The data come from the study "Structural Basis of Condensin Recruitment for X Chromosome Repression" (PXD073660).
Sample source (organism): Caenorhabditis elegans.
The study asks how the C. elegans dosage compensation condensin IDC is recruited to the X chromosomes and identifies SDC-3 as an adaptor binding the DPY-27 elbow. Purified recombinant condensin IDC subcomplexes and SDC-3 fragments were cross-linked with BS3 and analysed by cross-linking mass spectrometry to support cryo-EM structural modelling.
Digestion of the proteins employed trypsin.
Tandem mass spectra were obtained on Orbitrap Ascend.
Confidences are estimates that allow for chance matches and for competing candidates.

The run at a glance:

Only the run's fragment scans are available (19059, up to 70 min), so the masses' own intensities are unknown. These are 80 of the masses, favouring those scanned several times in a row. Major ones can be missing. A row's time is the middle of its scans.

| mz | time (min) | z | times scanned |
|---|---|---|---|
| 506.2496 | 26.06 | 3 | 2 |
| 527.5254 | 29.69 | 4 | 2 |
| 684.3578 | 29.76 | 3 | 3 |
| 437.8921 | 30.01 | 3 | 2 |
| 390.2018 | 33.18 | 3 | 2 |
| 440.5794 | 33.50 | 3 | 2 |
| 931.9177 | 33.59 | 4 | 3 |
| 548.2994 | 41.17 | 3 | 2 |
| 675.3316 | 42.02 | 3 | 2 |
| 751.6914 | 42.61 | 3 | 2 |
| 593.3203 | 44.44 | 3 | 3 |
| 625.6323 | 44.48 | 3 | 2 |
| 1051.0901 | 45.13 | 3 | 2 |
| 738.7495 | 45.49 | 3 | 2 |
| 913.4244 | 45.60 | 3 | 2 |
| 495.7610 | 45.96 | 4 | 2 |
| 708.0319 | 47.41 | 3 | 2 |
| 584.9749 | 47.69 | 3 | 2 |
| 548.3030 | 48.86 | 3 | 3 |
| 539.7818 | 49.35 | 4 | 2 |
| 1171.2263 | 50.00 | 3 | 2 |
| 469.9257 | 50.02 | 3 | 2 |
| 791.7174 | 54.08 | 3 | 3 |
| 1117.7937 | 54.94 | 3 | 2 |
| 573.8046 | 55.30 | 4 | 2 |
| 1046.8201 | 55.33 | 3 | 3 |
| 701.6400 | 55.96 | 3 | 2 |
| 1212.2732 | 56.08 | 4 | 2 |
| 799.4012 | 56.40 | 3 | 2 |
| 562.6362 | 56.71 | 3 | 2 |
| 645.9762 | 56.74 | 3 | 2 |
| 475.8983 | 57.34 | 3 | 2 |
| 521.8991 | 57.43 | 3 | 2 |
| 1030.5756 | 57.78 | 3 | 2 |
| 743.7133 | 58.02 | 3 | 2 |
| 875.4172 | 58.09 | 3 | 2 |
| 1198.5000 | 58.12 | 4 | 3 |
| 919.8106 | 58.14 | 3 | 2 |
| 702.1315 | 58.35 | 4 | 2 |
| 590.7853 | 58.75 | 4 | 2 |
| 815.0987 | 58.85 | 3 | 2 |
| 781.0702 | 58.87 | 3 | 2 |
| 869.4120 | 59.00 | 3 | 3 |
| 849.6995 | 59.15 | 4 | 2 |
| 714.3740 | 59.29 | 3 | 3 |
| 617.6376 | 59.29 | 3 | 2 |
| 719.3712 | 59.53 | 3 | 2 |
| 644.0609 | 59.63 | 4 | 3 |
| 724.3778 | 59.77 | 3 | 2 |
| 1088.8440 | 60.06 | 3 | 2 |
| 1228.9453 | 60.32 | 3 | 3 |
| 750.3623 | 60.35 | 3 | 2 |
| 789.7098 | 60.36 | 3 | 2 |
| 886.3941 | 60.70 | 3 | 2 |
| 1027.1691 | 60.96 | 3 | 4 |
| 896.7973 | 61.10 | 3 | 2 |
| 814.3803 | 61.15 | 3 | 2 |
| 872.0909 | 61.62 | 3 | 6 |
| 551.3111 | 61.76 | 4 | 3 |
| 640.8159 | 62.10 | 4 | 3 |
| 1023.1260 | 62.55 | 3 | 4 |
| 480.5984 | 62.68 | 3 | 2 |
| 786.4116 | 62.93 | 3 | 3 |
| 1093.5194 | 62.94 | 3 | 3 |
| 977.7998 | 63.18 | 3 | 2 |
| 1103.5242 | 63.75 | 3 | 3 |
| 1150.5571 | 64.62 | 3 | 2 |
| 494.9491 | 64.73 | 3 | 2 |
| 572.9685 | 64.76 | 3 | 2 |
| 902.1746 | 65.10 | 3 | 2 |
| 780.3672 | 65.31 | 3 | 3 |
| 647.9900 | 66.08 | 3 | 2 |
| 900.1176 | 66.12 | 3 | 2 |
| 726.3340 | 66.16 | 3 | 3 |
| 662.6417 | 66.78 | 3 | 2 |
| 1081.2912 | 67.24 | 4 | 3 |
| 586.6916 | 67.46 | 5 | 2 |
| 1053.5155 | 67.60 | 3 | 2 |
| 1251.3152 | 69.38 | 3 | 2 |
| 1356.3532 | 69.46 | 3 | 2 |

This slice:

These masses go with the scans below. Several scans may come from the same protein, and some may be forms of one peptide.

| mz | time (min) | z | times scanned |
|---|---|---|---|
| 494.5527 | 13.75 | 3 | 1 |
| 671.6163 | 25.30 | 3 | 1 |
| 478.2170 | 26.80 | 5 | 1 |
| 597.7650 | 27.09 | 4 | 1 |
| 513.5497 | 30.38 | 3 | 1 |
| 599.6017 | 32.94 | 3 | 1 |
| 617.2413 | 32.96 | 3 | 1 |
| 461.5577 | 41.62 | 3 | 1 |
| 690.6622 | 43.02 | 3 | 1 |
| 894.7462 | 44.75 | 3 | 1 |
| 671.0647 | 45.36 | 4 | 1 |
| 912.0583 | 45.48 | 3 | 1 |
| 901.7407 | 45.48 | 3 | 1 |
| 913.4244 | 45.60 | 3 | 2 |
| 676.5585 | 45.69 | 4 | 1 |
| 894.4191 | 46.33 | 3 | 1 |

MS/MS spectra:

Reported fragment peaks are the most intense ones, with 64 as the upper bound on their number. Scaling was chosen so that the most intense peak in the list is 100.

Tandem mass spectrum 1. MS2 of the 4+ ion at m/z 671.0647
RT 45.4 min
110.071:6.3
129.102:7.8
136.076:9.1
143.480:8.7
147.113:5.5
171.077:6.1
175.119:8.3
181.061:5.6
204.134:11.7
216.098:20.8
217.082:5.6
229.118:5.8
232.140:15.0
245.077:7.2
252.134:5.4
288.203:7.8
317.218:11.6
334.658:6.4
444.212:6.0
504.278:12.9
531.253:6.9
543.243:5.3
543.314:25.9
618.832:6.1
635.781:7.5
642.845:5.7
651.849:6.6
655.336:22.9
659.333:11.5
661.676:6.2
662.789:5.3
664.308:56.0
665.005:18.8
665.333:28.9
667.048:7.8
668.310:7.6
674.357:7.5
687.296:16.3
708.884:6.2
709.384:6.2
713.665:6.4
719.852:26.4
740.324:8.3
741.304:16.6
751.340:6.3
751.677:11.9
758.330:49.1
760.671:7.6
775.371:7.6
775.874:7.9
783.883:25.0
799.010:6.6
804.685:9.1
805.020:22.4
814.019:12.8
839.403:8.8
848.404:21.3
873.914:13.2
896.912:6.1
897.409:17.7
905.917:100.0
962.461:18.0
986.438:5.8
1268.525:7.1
Fragment matches:
  147.113 y1 +K
  204.134 y2 +G
  317.218 y3 +I
  543.314 y5 +PE
  655.336 y11(2+)
  719.852 y12(2+) +E
  783.883 y13(2+) +Q
  848.404 y14(2+) +E
  905.917 y15(2+) +D
  962.461 y16(2+) +I
  216.098 b2 +SQ
  444.212 b4 +LD
  687.296 b6 +EN
  758.330 b7 +A
  986.438 b9 +ID
  129.102 y1-H2O
  775.371 y13-NH3(2+)
  839.403 y14-H2O(2+)
  873.914 y15-CH4SO(2+)
  896.912 y15-H2O(2+)
  897.409 y15-NH3(2+)
  740.324 b7-H2O
  741.304 b7-NH3
  217.082 internal ES
  229.118 internal LD
  245.077 internal DE
  136.076 Imm-Y
  775.874 y13-NH3(2+) M+1
Likeliest peptide: SQLDENAIDEQESYRNM(ox)VPEIGK [0.99]

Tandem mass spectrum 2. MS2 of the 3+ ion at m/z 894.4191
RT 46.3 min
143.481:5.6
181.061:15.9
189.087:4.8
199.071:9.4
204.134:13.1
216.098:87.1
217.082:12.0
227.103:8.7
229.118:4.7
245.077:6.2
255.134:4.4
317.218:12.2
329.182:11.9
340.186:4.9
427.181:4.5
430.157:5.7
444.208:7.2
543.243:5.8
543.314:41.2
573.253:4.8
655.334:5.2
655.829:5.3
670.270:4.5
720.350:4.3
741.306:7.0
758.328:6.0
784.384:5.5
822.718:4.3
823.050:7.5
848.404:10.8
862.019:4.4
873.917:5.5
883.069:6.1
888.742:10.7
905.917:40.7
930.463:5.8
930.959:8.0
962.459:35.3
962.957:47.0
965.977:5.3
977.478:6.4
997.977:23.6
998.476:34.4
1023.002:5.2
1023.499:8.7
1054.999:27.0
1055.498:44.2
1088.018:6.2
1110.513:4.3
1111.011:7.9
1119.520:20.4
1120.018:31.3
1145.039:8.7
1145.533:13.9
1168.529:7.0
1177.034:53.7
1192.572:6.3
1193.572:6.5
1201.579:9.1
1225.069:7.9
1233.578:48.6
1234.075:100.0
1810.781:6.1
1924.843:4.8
Same neutral mass as scan 1, in a different charge state. Recurring here: scan 1's b7, y2, y3, y5, y11(2+), y14(2+), y15(2+) and y16(2+).
Fragment matches:
  204.134 y2 +GK
  317.218 y3 +I
  543.314 y5 +PE
  655.334 y11(2+)
  848.404 y14(2+) +EQE
  905.917 y15(2+) +D
  962.459 y16(2+) +I
  997.977 y17(2+) +A
  1054.999 y18(2+) +N
  1119.520 y19(2+) +E
  1177.034 y20(2+) +D
  1233.578 y21(2+) +L
  822.718 y21(3+)
  216.098 b2 +SQ
  329.182 b3 +L
  444.208 b4 +D
  573.253 b5 +E
  758.328 b7 +NA
  873.917 y15-CH4SO(2+)
  930.463 y16-CH4SO(2+)
  965.977 y17-CH4SO(2+)
  1023.002 y18-CH4SO(2+)
  1110.513 y19-H2O(2+)
  1111.011 y19-NH3(2+)
  1145.039 y20-CH4SO(2+)
  1168.529 y20-NH3(2+)
  1201.579 y21-CH4SO(2+)
  1225.069 y21-NH3(2+)
  199.071 b2-NH3
  427.181 b4-NH3
  670.270 b6-NH3
  741.306 b7-NH3
  888.742 precursor-NH3(3+)
  189.087 internal ES-CO
  217.082 internal ES
  227.103 internal PE
  229.118 internal LD
  245.077 internal DE
  340.186 internal PEI
  430.157 internal DENA
  823.050 y21(3+) M+1
  930.959 y16-CH4SO(2+) M+1
  962.957 y16(2+) M+1
  998.476 y17(2+) M+1
  1023.499 y18-CH4SO(2+) M+1
  1055.498 y18(2+) M+1
  1120.018 y19(2+) M+1
  1145.533 y20-CH4SO(2+) M+1
  1234.075 y21(2+) M+1
Likeliest peptide: SQLDENAIDEQESYRNM(ox)VPEIGK [0.99]

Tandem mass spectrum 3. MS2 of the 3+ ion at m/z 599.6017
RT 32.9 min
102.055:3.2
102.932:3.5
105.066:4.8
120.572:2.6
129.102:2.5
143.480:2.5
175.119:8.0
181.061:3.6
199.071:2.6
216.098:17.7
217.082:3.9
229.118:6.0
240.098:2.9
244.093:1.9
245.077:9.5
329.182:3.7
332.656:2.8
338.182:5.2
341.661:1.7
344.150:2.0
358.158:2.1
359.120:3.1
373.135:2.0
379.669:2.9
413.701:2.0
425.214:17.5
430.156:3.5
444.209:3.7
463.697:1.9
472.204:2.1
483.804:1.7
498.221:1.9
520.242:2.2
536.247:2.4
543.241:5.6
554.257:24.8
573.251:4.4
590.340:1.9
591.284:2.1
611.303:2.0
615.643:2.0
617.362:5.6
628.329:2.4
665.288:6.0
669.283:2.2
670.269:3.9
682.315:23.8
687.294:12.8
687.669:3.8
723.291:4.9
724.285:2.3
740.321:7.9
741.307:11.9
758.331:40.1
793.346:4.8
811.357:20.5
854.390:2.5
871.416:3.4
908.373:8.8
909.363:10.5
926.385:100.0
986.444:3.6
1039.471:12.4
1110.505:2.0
Relative to scan 1, the neutral mass is about 884.45 Da lighter. The peaks in common include scan 1's b2, b4, b6, b7 and b9. Moved by the same mass, divided by the ion's charge: scan 1's y13(2+) to 341.661 (y5(2+) here), y15(2+) to 463.697 (y7(2+) here), y16(2+) to 520.242 (y8(2+) here).
Fragment matches:
  175.119 y1 +R
  338.182 y2 +Y
  425.214 y3 +S
  554.257 y4 +E
  682.315 y5 +Q
  341.661 y5(2+)
  811.357 y6 +E
  926.385 y7 +D
  463.697 y7(2+)
  1039.471 y8 +I
  520.242 y8(2+)
  1110.505 y9 +A
  216.098 b2 +SQ
  329.182 b3 +L
  444.209 b4 +D
  573.251 b5 +E
  687.294 b6 +N
  758.331 b7 +A
  871.416 b8 +I
  986.444 b9 +D
  536.247 y4-H2O
  665.288 y5-NH3
  332.656 y5-H2O(2+)
  793.346 y6-H2O
  908.373 y7-H2O
  909.363 y7-NH3
  199.071 b2-NH3
  669.283 b6-H2O
  670.269 b6-NH3
  740.321 b7-H2O
  741.307 b7-NH3
  854.390 b8-NH3
  217.082 internal ES
  229.118 internal LD
  244.093 internal EN
  245.077 internal DE
  358.158 internal LDE
  359.120 internal DEN
  373.135 internal DEQ
  430.156 internal DENA
  472.204 internal LDEN
  102.055 Imm-E
Likeliest peptide: SQLDENAIDEQESYR [0.99]

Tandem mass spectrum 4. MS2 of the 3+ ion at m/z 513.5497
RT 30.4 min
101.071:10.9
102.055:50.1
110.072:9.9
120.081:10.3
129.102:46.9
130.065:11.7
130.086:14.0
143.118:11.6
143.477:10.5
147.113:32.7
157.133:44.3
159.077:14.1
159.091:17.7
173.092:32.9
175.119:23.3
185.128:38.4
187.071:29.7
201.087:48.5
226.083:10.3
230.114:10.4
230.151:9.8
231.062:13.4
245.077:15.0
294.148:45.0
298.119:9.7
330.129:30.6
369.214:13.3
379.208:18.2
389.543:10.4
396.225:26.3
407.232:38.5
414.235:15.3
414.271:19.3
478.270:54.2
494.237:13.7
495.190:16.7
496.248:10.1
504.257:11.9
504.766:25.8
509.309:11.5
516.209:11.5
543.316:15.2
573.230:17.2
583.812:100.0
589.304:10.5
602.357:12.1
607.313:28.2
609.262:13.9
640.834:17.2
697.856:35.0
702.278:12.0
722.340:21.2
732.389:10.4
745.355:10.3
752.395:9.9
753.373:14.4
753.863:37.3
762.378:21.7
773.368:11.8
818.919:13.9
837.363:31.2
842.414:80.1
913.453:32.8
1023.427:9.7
Fragment matches:
  147.113 y1 +K
  294.148 y2 +M(ox)
  407.232 y3 +I
  478.270 y4 +A
  607.313 y5 +E
  722.340 y6 +D
  837.363 y7 +D
  1023.427 y9 +GE
  201.087 b2 +AE
  330.129 b3 +E
  516.209 b4 +W
  573.230 b5 +G
  702.278 b6 +E
  129.102 y1-H2O
  130.086 y1-NH3
  230.151 y2-CH4SO
  414.271 y4-CH4SO
  543.316 y5-CH4SO
  589.304 y5-H2O
  773.368 y7-CH4SO
  173.092 a2
  102.055 Imm-E
  159.091 Imm-W
Likeliest peptide: AEEWGEDDEAIM(ox)K [0.99]

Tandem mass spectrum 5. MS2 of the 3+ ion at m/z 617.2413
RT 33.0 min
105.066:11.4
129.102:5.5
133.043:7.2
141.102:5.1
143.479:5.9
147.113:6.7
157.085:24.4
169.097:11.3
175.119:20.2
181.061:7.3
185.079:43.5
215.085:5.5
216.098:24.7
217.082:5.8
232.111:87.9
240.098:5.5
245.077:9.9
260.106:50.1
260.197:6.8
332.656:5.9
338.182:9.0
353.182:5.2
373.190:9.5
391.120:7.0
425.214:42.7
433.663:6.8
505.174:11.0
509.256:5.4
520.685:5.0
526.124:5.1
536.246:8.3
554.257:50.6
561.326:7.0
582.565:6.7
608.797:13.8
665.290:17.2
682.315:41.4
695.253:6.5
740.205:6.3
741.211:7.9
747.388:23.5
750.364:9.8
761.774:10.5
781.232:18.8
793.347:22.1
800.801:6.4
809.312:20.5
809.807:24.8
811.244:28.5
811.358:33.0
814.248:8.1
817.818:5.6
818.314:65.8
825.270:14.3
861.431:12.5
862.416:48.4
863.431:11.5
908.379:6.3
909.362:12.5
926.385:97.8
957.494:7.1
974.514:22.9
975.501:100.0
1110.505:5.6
Against scan 3, this peptide measures about 52.92 Da heavier. The peaks in common include scan 3's y1, y2, y3, y4, y5, y6, y7 and y9. Moved by the same mass: scan 3's b6 to 740.205, b7 to 811.244.
Fragment matches:
  175.119 y1 +R
  338.182 y2 +Y
  425.214 y3 +S
  554.257 y4 +E
  682.315 y5 +Q
  811.358 y6 +E
  926.385 y7 +D
  1110.505 y9 +AI
  817.818 y13(2+)
  216.098 b2 +SQ
  740.205 b6
  811.244 b7 +A
  536.246 y4-H2O
  665.290 y5-NH3
  332.656 y5-H2O(2+)
  793.347 y6-H2O
  908.379 y7-H2O
  909.362 y7-NH3
Likeliest peptide: SQLDENAIDEQESYR + an iron(III) ion in place of three protons (+52.911 Da) (site open) [0.90]

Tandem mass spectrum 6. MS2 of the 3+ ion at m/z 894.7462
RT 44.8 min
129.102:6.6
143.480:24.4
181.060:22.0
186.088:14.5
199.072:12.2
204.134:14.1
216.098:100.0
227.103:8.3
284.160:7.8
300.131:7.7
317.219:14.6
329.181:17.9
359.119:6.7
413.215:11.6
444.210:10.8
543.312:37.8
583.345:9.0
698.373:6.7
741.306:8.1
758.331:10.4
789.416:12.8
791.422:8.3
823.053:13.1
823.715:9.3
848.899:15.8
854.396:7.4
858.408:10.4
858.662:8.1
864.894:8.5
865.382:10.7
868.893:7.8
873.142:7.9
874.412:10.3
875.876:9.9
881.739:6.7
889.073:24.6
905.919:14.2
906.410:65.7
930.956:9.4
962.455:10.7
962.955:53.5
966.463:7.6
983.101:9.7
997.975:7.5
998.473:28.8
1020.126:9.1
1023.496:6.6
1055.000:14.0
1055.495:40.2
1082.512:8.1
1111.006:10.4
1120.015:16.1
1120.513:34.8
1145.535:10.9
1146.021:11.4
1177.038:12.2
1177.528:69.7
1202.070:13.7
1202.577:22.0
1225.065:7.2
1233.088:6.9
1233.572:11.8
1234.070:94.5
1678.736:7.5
Relative to scan 2, the neutral mass is about 0.98 Da heavier. Shared peaks include that scan's b2, b3, b4, b7, y2, y3 and y5. Moved by the same mass, divided by the ion's charge: that scan's y14(2+) to 848.899, y15(2+) to 906.410, y16(2+) to 962.955, y17(2+) to 998.473, y18(2+) to 1055.495.
Fragment matches:
  204.134 y2 +GK
  317.219 y3 +I
  543.312 y5 +PE
  789.416 y7 +M(ox)V
  848.899 y14(2+)
  906.410 y15(2+) +D
  962.955 y16(2+) +I
  998.473 y17(2+) +A
  1055.495 y18(2+) +N
  1120.015 y19(2+) +E
  1177.528 y20(2+) +D
  1234.070 y21(2+) +L
  823.053 y21(3+)
  216.098 b2 +SQ
  329.181 b3 +L
  444.210 b4 +D
  758.331 b7 +ENA
  129.102 y1-H2O
  874.412 y15-CH4SO(2+)
  930.956 y16-CH4SO(2+)
  1023.496 y18-CH4SO(2+)
  1111.006 y19-H2O(2+)
  1145.535 y20-CH4SO(2+)
  1202.070 y21-CH4SO(2+)
  1225.065 y21-H2O(2+)
  199.072 b2-NH3
  741.306 b7-NH3
  854.396 b8-NH3
  889.073 precursor-NH3(3+)
  186.088 internal NA
  227.103 internal PE
  359.119 internal DEN
  1120.513 y19(2+) M+1
  1202.577 y21-CH4SO(2+) M+1
Likeliest peptide: SQLDENAIDEQESYRN(deam)M(ox)VPEIGK [0.80]; alternatively SQLDENAIDEQ(deam)ESYRNM(ox)VPEIGK [0.15]
Same sequence; the site is what is uncertain.

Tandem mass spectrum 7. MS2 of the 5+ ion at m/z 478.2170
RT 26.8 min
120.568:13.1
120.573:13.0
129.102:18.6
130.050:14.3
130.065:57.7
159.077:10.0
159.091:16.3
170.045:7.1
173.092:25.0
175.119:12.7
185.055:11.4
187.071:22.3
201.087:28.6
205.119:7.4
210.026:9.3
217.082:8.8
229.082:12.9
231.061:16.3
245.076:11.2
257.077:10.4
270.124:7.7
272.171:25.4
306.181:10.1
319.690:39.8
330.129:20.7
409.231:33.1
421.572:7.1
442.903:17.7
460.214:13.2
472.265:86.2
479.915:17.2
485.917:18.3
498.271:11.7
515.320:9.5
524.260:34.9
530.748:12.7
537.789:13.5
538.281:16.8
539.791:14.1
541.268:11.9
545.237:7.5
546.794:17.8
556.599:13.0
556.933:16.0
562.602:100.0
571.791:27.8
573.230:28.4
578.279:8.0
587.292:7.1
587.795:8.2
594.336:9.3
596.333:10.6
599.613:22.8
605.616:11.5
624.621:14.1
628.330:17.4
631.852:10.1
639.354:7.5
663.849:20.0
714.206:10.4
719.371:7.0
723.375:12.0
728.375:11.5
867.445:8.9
Compared with scan 4, this peptide measures about 848.42 Da heavier. Shared peaks include scan 4's b2, b3 and b5.
Fragment matches:
  175.119 y1 +R
  272.171 y2 +P
  409.231 y3 +H
  205.119 y3(2+)
  319.690 y5(2+) +TK
  867.445 y7 +ND
  498.271 y8(2+) +K
  571.791 y9(2+) +M(ox)
  628.330 y10(2+) +I
  663.849 y11(2+) +A
  442.903 y11(3+)
  728.375 y12(2+) +E
  485.917 y12(3+)
  524.260 y13(3+) +D
  562.602 y14(3+) +D
  605.616 y15(3+) +E
  624.621 y16(3+) +G
  201.087 b2 +AE
  330.129 b3 +E
  573.230 b5 +WG
  539.791 y9-CH4SO(2+)
  596.333 y10-CH4SO(2+)
  631.852 y11-CH4SO(2+)
  719.371 y12-H2O(2+)
  173.092 a2
  545.237 a5
  159.077 internal GE-CO
  187.071 internal GE
  217.082 internal DT
  231.061 internal DD
  245.076 internal ED
  159.091 Imm-W
Likeliest peptide: AEEWGEDDEAIM(ox)KNDTKHPR [0.99]

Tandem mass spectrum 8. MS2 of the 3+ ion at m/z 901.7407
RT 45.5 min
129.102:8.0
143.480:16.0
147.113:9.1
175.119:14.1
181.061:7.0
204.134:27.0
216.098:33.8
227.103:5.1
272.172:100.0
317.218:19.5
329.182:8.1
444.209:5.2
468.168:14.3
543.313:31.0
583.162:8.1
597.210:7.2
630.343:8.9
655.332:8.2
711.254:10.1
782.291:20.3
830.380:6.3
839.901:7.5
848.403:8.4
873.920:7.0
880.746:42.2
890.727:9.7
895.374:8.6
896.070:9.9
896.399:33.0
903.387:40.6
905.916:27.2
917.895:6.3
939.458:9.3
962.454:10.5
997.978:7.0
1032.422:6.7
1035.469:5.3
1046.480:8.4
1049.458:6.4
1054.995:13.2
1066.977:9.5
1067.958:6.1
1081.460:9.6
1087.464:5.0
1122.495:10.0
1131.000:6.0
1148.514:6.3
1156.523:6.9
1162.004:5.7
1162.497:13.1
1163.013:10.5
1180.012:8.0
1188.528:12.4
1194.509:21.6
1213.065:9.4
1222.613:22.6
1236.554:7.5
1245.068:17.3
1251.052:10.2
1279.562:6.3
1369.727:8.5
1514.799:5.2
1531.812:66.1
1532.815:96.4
Relative to scan 2, this peptide measures about 21.96 Da heavier. Recurring here: that scan's y3, y5, y11(2+), y14(2+), y15(2+), y16(2+), y17(2+) and y18(2+).
Fragment matches:
  147.113 y1 +K
  204.134 y2 +G
  317.218 y3 +I
  543.313 y5 +PE
  655.332 y11(2+)
  848.403 y14(2+) +EQE
  905.916 y15(2+) +D
  962.454 y16(2+) +I
  997.978 y17(2+) +A
  1054.995 y18(2+) +N
  216.098 b2 +SQ
  329.182 b3 +L
  444.209 b4 +D
  129.102 y1-H2O
  873.920 y15-CH4SO(2+)
  1046.480 y18-NH3(2+)
  896.070 precursor-NH3(3+)
Likeliest peptide: SQLDENAIDEQESYRNM(ox)VPEIGK, carrying a sodium ion in place of a proton (+21.982 Da) at an undetermined site [0.90]

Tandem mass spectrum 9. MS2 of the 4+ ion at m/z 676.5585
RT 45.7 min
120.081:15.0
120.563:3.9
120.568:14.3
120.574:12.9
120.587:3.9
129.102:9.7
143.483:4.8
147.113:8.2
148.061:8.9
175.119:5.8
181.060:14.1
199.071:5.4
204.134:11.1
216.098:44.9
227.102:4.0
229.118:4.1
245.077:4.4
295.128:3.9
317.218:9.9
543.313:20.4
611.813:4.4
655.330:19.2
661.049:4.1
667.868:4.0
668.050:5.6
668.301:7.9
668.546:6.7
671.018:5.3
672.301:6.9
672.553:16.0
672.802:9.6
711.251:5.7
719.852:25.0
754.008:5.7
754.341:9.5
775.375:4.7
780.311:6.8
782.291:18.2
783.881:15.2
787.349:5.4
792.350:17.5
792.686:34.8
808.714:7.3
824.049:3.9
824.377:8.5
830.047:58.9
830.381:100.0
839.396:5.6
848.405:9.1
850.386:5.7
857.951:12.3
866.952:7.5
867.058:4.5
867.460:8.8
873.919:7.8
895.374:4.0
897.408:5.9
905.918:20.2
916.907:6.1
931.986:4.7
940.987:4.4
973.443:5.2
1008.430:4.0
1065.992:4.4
Same neutral mass as scan 8, in a different charge state and at about the same time. A modification may sit on another residue here, which would move the fragments between the two sites. Shared peaks include that scan's b2, y1, y2, y3, y5, y11(2+) and y14(2+).
Fragment matches:
  147.113 y1 +K
  204.134 y2 +G
  317.218 y3 +I
  543.313 y5 +PE
  611.813 y10(2+)
  655.330 y11(2+) +S
  719.852 y12(2+) +E
  783.881 y13(2+) +Q
  848.405 y14(2+) +E
  916.907 y15(2+) +D(na)
  973.443 y16(2+) +I
  1065.992 y18(2+) +NA
  754.008 y19(3+) +E
  792.350 y20(3+) +D
  830.047 y21(3+) +L
  216.098 b2 +SQ
  1008.430 b9
  129.102 y1-H2O
  775.375 y13-NH3(2+)
  839.396 y14-H2O(2+)
  199.071 b2-NH3
  672.301 precursor-NH3(4+)
  672.553 precursor-NH3(4+) M+1
  672.802 precursor-NH3(4+) M+2
  754.341 y19(3+) M+1
  792.686 y20(3+) M+1
  830.381 y21(3+) M+1
Likeliest peptide: SQLDENAIDEQESYRNM(ox)VPEIGK with a sodium ion in place of a proton (+21.982 Da); the site is not settled [0.90]

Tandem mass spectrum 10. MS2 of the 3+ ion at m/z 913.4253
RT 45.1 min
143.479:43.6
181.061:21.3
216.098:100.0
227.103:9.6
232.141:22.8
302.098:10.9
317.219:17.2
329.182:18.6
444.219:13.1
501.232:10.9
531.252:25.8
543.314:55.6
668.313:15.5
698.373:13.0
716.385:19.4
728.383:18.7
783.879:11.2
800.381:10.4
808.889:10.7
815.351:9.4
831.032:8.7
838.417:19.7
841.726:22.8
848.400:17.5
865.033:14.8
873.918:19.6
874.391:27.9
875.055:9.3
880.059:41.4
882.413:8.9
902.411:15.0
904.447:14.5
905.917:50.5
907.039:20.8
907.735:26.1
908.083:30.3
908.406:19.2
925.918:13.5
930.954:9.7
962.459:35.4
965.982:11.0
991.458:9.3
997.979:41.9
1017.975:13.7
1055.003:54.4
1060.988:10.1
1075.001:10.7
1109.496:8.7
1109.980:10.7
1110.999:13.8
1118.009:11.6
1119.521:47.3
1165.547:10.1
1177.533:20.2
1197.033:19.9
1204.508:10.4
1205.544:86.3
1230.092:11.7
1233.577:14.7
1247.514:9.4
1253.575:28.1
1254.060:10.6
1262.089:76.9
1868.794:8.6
Relative to scan 2, this peptide measures about 57.02 Da heavier. The peaks in common include that scan's y3, y5, y14(2+), y15(2+), y16(2+), y17(2+), y18(2+) and y19(2+). Moved by the same mass, divided by the ion's charge: scan 2's b4 to 501.232, b7 to 815.351, y20(2+) to 1205.544, y21(2+) to 1262.089, y21(3+) to 841.726.
Fragment matches:
  317.219 y3 +IGK
  543.314 y5 +PE
  783.879 y13(2+)
  848.400 y14(2+) +E
  905.917 y15(2+) +D
  962.459 y16(2+) +I
  997.979 y17(2+) +A
  1055.003 y18(2+) +N
  1119.521 y19(2+) +E
  1205.544 y20(2+) +D(cam)
  1262.089 y21(2+) +L
  841.726 y21(3+)
  216.098 b2 +SQ
  329.182 b3 +L
  501.232 b4 +D(cam)
  815.351 b7 +ENA
  873.918 y15-CH4SO(2+)
  965.982 y17-CH4SO(2+)
  1110.999 y19-NH3(2+)
  1197.033 y20-NH3(2+)
  1230.092 y21-CH4SO(2+)
  1253.575 y21-NH3(2+)
  227.103 internal PE
  302.098 internal D(cam)E
Likeliest peptide: SQLD(cam)ENAIDEQESYRNM(ox)VPEIGK [0.90]

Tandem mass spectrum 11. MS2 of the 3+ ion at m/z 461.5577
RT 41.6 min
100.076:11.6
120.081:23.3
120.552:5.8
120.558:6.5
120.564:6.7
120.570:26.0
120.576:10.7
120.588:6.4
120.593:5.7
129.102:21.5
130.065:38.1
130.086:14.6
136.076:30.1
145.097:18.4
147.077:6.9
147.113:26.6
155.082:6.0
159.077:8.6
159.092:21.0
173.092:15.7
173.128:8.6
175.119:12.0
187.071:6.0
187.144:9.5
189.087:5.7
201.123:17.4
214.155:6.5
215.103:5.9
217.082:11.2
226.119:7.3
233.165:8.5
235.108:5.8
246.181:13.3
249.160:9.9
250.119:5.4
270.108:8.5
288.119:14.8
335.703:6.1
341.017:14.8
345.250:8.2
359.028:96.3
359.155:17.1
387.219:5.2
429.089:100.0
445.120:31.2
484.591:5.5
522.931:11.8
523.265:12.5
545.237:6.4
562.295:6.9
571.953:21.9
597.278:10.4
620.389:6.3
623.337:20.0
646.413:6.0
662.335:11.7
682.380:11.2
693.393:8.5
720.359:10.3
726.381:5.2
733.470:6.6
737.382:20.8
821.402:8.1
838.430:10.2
Fragment matches:
  147.113 y1 +K
  246.181 y2 +V
  345.250 y3 +V
  173.128 y3(2+)
  623.337 y5 +YD
  737.382 y6 +N
  838.430 y7 +T
  173.092 b2 +AT
  288.119 b3 +D
  359.155 b4 +A
  545.237 b5 +W
  129.102 y1-H2O
  130.086 y1-NH3
  720.359 y6-NH3
  821.402 y7-NH3
  597.278 y10-NH3(2+)
  155.082 b2-H2O
  270.108 b3-H2O
  145.097 a2
  136.076 Imm-Y
  159.092 Imm-W
Likeliest peptide: ATDAWTNYDVVK [0.99]

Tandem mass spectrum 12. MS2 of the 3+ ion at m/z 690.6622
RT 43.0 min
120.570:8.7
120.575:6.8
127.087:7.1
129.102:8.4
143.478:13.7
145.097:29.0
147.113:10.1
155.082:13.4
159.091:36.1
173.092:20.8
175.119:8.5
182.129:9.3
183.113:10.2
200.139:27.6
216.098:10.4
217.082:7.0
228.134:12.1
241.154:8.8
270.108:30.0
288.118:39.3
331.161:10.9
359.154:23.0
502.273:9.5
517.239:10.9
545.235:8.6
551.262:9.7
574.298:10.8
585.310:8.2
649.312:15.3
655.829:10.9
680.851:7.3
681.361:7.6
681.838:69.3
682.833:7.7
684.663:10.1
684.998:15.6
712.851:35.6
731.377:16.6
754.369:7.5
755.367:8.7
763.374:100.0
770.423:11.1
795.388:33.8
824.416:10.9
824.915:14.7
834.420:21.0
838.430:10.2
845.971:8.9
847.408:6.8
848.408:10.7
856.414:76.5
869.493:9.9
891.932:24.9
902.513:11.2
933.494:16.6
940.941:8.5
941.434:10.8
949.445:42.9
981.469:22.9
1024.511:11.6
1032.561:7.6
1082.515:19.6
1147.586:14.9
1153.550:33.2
Against scan 11, this peptide measures about 687.31 Da heavier. Shared peaks include scan 11's b2, b3, b4 and b5. Moved by the same mass: scan 11's y1 to 834.420 (y6 here), y2 to 933.494 (y7 here), y3 to 1032.561 (y8 here).
Fragment matches:
  175.119 y1 +R
  502.273 y4 +NVN
  649.312 y5 +M(ox)
  834.420 y6 +K(cam)
  933.494 y7 +V
  1032.561 y8 +V
  1147.586 y9 +D
  574.298 y9(2+)
  655.829 y10(2+) +Y
  712.851 y11(2+) +N
  763.374 y12(2+) +T
  856.414 y13(2+) +W
  891.932 y14(2+) +A
  949.445 y15(2+) +D
  173.092 b2 +AT
  288.118 b3 +D
  359.154 b4 +A
  545.235 b5 +W
  585.310 y5-CH4SO
  770.423 y6-CH4SO
  869.493 y7-CH4SO
  680.851 y11-CH4SO(2+)
  731.377 y12-CH4SO(2+)
  754.369 y12-H2O(2+)
  824.416 y13-CH4SO(2+)
  847.408 y13-H2O(2+)
  940.941 y15-NH3(2+)
  155.082 b2-H2O
  270.108 b3-H2O
  145.097 a2
  331.161 a4
  517.239 a5
  684.663 precursor-H2O(3+)
  216.098 internal TN
  217.082 internal TD
  159.091 Imm-W
  684.998 precursor-H2O(3+) M+1
  824.915 y13-CH4SO(2+) M+1
Likeliest peptide: ATDAWTNYDVVK(cam)M(ox)NVNR [0.75]

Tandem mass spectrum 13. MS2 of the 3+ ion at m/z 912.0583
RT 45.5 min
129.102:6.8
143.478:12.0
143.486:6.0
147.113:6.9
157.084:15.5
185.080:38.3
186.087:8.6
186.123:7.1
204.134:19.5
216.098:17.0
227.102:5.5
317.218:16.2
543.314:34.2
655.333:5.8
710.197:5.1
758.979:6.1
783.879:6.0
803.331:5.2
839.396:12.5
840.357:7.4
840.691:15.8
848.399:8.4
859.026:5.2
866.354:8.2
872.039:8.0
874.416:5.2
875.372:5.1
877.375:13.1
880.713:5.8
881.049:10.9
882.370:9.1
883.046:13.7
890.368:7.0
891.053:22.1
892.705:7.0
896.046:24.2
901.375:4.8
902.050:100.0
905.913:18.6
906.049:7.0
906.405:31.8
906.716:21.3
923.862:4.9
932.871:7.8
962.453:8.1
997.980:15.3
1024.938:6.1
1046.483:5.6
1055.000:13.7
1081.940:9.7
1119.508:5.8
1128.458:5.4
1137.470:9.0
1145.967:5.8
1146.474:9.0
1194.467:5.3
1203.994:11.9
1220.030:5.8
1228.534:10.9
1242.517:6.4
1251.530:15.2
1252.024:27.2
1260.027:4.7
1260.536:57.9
Compared with scan 10, the neutral mass is about 4.10 Da lighter. Shared peaks include that scan's y3, y5, y13(2+), y14(2+), y15(2+), y16(2+), y17(2+) and y18(2+). Moved by the same mass, divided by the ion's charge: that scan's y21(2+) to 1260.027, y21(3+) to 840.357.
Fragment matches:
  147.113 y1 +K
  204.134 y2 +G
  317.218 y3 +I
  543.314 y5 +PE
  655.333 y11(2+)
  783.879 y13(2+) +QE
  848.399 y14(2+) +E
  905.913 y15(2+) +D
  962.453 y16(2+) +I
  997.980 y17(2+) +A
  1055.000 y18(2+) +N
  1145.967 y19(2+) +E(fe)
  1260.027 y21(2+) +LD
  840.357 y21(3+)
  883.046 y22(3+) +Q
  216.098 b2 +SQ
  129.102 y1-H2O
  186.123 y2-H2O
  839.396 y14-H2O(2+)
  1046.483 y18-NH3(2+)
  1137.470 y19-NH3(2+)
  1194.467 y20-H2O(2+)
  1251.530 y21-NH3(2+)
  906.049 precursor-H2O(3+)
  840.691 y21(3+) M+1
  1146.474 y19(2+) M+1
  1252.024 y21-NH3(2+) M+1
Likeliest peptide: SQLDENAIDEQESYRNM(ox)VPEIGK and an iron(III) ion in place of three protons (+52.911 Da), position not fixed by the fragments [0.90]

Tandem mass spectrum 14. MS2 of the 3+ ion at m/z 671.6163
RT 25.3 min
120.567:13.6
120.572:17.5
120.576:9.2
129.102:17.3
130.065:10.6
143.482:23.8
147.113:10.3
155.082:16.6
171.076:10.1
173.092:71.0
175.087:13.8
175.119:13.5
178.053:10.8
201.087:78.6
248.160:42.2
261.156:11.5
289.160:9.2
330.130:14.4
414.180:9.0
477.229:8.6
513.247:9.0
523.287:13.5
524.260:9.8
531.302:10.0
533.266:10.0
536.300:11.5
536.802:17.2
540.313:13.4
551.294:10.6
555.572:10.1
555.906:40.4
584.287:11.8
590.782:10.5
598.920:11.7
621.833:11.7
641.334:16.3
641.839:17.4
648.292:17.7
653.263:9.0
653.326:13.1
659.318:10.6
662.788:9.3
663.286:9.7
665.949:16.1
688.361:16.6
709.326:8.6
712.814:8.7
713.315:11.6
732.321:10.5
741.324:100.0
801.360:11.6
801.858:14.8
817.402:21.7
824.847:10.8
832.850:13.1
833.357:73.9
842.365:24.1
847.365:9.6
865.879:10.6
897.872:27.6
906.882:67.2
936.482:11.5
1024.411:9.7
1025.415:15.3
Compared with scan 4, this peptide measures about 474.20 Da heavier. Recurring here: scan 4's b2, b3 and y1.
Fragment matches:
  147.113 y1 +K
  248.160 y2 +T
  477.229 y4 +ND
  936.482 y8
  533.266 y9(2+) +E
  590.782 y10(2+) +D
  648.292 y11(2+) +D
  712.814 y12(2+) +E
  741.324 y13(2+) +G
  842.365 y14(2+) +W(ox)
  906.882 y15(2+) +E
  201.087 b2 +AE
  330.130 b3 +E
  129.102 y1-H2O
  688.361 y6-CH4SO
  524.260 y9-H2O(2+)
  709.326 y13-CH4SO(2+)
  732.321 y13-H2O(2+)
  833.357 y14-H2O(2+)
  897.872 y15-H2O(2+)
  173.092 a2
  713.315 y12(2+) M+1
Likeliest peptide: AEEW(ox)GEDDEAIM(ox)KNDTK [0.90]

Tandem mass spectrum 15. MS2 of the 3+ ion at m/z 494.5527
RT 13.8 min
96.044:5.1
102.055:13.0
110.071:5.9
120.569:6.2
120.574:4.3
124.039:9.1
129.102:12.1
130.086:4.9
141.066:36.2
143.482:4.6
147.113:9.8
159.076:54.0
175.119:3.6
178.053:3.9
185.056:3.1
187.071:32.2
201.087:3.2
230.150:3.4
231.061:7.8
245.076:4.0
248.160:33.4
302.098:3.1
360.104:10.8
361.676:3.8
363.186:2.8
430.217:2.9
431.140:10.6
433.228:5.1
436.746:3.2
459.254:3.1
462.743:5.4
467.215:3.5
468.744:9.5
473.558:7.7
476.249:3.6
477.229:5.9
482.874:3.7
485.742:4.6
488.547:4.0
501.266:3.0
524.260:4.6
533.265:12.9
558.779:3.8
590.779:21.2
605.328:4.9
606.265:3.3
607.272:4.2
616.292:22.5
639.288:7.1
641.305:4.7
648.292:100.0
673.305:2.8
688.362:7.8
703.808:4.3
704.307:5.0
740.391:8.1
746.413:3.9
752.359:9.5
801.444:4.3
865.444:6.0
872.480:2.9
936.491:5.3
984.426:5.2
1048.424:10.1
Compared with scan 14, the neutral mass is about 531.19 Da lighter. The peaks in common include that scan's y1, y2, y4, y9(2+), y10(2+) and y11(2+).
Fragment matches:
  147.113 y1 +K
  248.160 y2 +T
  363.186 y3 +D
  477.229 y4 +N
  605.328 y5 +K
  752.359 y6 +M(ox)
  865.444 y7 +I
  433.228 y7(2+)
  468.744 y8(2+) +A
  533.265 y9(2+) +E
  590.779 y10(2+) +D
  648.292 y11(2+) +D
  187.071 b2 +GE
  302.098 b3 +D
  129.102 y1-H2O
  130.086 y1-NH3
  230.150 y2-H2O
  688.362 y6-CH4SO
  801.444 y7-CH4SO
  872.480 y8-CH4SO
  436.746 y8-CH4SO(2+)
  501.266 y9-CH4SO(2+)
  524.260 y9-H2O(2+)
  558.779 y10-CH4SO(2+)
  616.292 y11-CH4SO(2+)
  639.288 y11-H2O(2+)
  703.808 y12-H2O(2+)
  704.307 y12-NH3(2+)
  159.076 a2
  488.547 precursor-H2O(3+)
  201.087 internal EA
  231.061 internal DD
  245.076 internal ED
  360.104 internal EDD
  431.140 internal DDEA
  102.055 Imm-E
Likeliest peptide: GEDDEAIM(ox)KNDTK [0.99]

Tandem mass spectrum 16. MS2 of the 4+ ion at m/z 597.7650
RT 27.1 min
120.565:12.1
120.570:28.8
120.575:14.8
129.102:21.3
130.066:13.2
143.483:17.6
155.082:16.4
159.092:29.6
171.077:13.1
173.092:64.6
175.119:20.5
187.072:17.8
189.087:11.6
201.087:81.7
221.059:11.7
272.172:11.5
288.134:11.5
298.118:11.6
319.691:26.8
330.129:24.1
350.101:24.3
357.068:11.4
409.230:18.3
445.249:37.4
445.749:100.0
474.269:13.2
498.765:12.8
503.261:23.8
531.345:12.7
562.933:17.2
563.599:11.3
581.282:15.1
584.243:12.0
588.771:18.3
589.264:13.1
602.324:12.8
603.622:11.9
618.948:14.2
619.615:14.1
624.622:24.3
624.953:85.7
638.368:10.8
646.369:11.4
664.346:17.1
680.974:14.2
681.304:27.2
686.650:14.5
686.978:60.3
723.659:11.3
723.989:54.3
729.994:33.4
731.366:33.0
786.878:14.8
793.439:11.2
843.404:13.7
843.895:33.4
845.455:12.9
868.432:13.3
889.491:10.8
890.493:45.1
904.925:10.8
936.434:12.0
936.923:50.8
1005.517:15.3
Relative to scan 7, the neutral mass is about 0.98 Da heavier. Shared peaks include that scan's b2, b3, y1, y2, y3 and y5(2+). Shifted by that mass, divided by the ion's charge: scan 7's y7 to 868.432, y8(2+) to 498.765, y11(2+) to 664.346, y14(3+) to 562.933, y16(3+) to 624.953.
Fragment matches:
  175.119 y1 +R
  272.172 y2 +P
  409.230 y3 +H
  638.368 y5 +TK
  319.691 y5(2+)
  868.432 y7 +N(deam)D
  498.765 y8(2+) +K
  664.346 y11(2+) +AIM(ox)
  843.895 y14(2+) +DDE
  562.933 y14(3+)
  936.923 y16(2+) +GE
  624.953 y16(3+)
  686.978 y17(3+) +W
  729.994 y18(3+) +E
  201.087 b2 +AE
  330.129 b3 +E
  904.925 y16-CH4SO(2+)
  173.092 a2
  187.072 internal GE
  159.092 Imm-W
Likeliest peptide: AEEWGEDDEAIM(ox)KN(deam)DTKHPR [0.95]

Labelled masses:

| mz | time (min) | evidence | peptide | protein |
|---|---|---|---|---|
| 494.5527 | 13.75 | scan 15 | GEDDEAIM(ox)KNDTK | dpy-26 |
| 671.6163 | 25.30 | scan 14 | AEEW(ox)GEDDEAIM(ox)KNDTK | dpy-26 |
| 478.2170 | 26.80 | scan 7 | AEEWGEDDEAIM(ox)KNDTKHPR | dpy-26 |
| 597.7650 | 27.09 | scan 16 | AEEWGEDDEAIM(ox)KN(deam)DTKHPR | dpy-26 |
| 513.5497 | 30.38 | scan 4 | AEEWGEDDEAIM(ox)K | dpy-26 |
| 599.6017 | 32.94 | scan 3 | SQLDENAIDEQESYR | dpy-26 |
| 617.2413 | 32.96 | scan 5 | SQLDENAIDEQESYR, carrying an iron(III) ion in place of three protons (+52.911 Da) at an undetermined site | dpy-26 |
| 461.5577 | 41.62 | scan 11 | ATDAWTNYDVVK | dpy-26 |
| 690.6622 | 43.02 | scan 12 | ATDAWTNYDVVK(cam)M(ox)NVNR (uncertain) | dpy-26, if the peptide is right |
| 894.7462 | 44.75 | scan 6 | SQLDENAIDEQESYRN(deam)M(ox)VPEIGK (site uncertain) | dpy-26 |
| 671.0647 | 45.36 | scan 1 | SQLDENAIDEQESYRNM(ox)VPEIGK | dpy-26 |
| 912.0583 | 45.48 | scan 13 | SQLDENAIDEQESYRNM(ox)VPEIGK with an iron(III) ion in place of three protons (+52.911 Da) (unlocalised) | dpy-26 |
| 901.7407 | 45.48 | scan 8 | SQLDENAIDEQESYRNM(ox)VPEIGK + a sodium ion in place of a proton (+21.982 Da) (site open) | dpy-26 |
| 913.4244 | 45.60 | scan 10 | SQLD(cam)ENAIDEQESYRNM(ox)VPEIGK | dpy-26 |
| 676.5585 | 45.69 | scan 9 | SQLDENAIDEQESYRNM(ox)VPEIGK + a sodium ion in place of a proton (+21.982 Da) (site open) | dpy-26 |
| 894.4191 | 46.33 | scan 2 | SQLDENAIDEQESYRNM(ox)VPEIGK | dpy-26 |

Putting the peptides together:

- Scans 1, 2, 3, 4, 5, 6, 7, 8, 9, 10, 11, 13, 14, 15 and 16: 7 peptides of Condensin complex subunit dpy-26 (dpy-26, G5EGE9). These scans cover residues 505-524, 534-545 and 554-576 of its 1263 residues. Scan 12 may belong here too.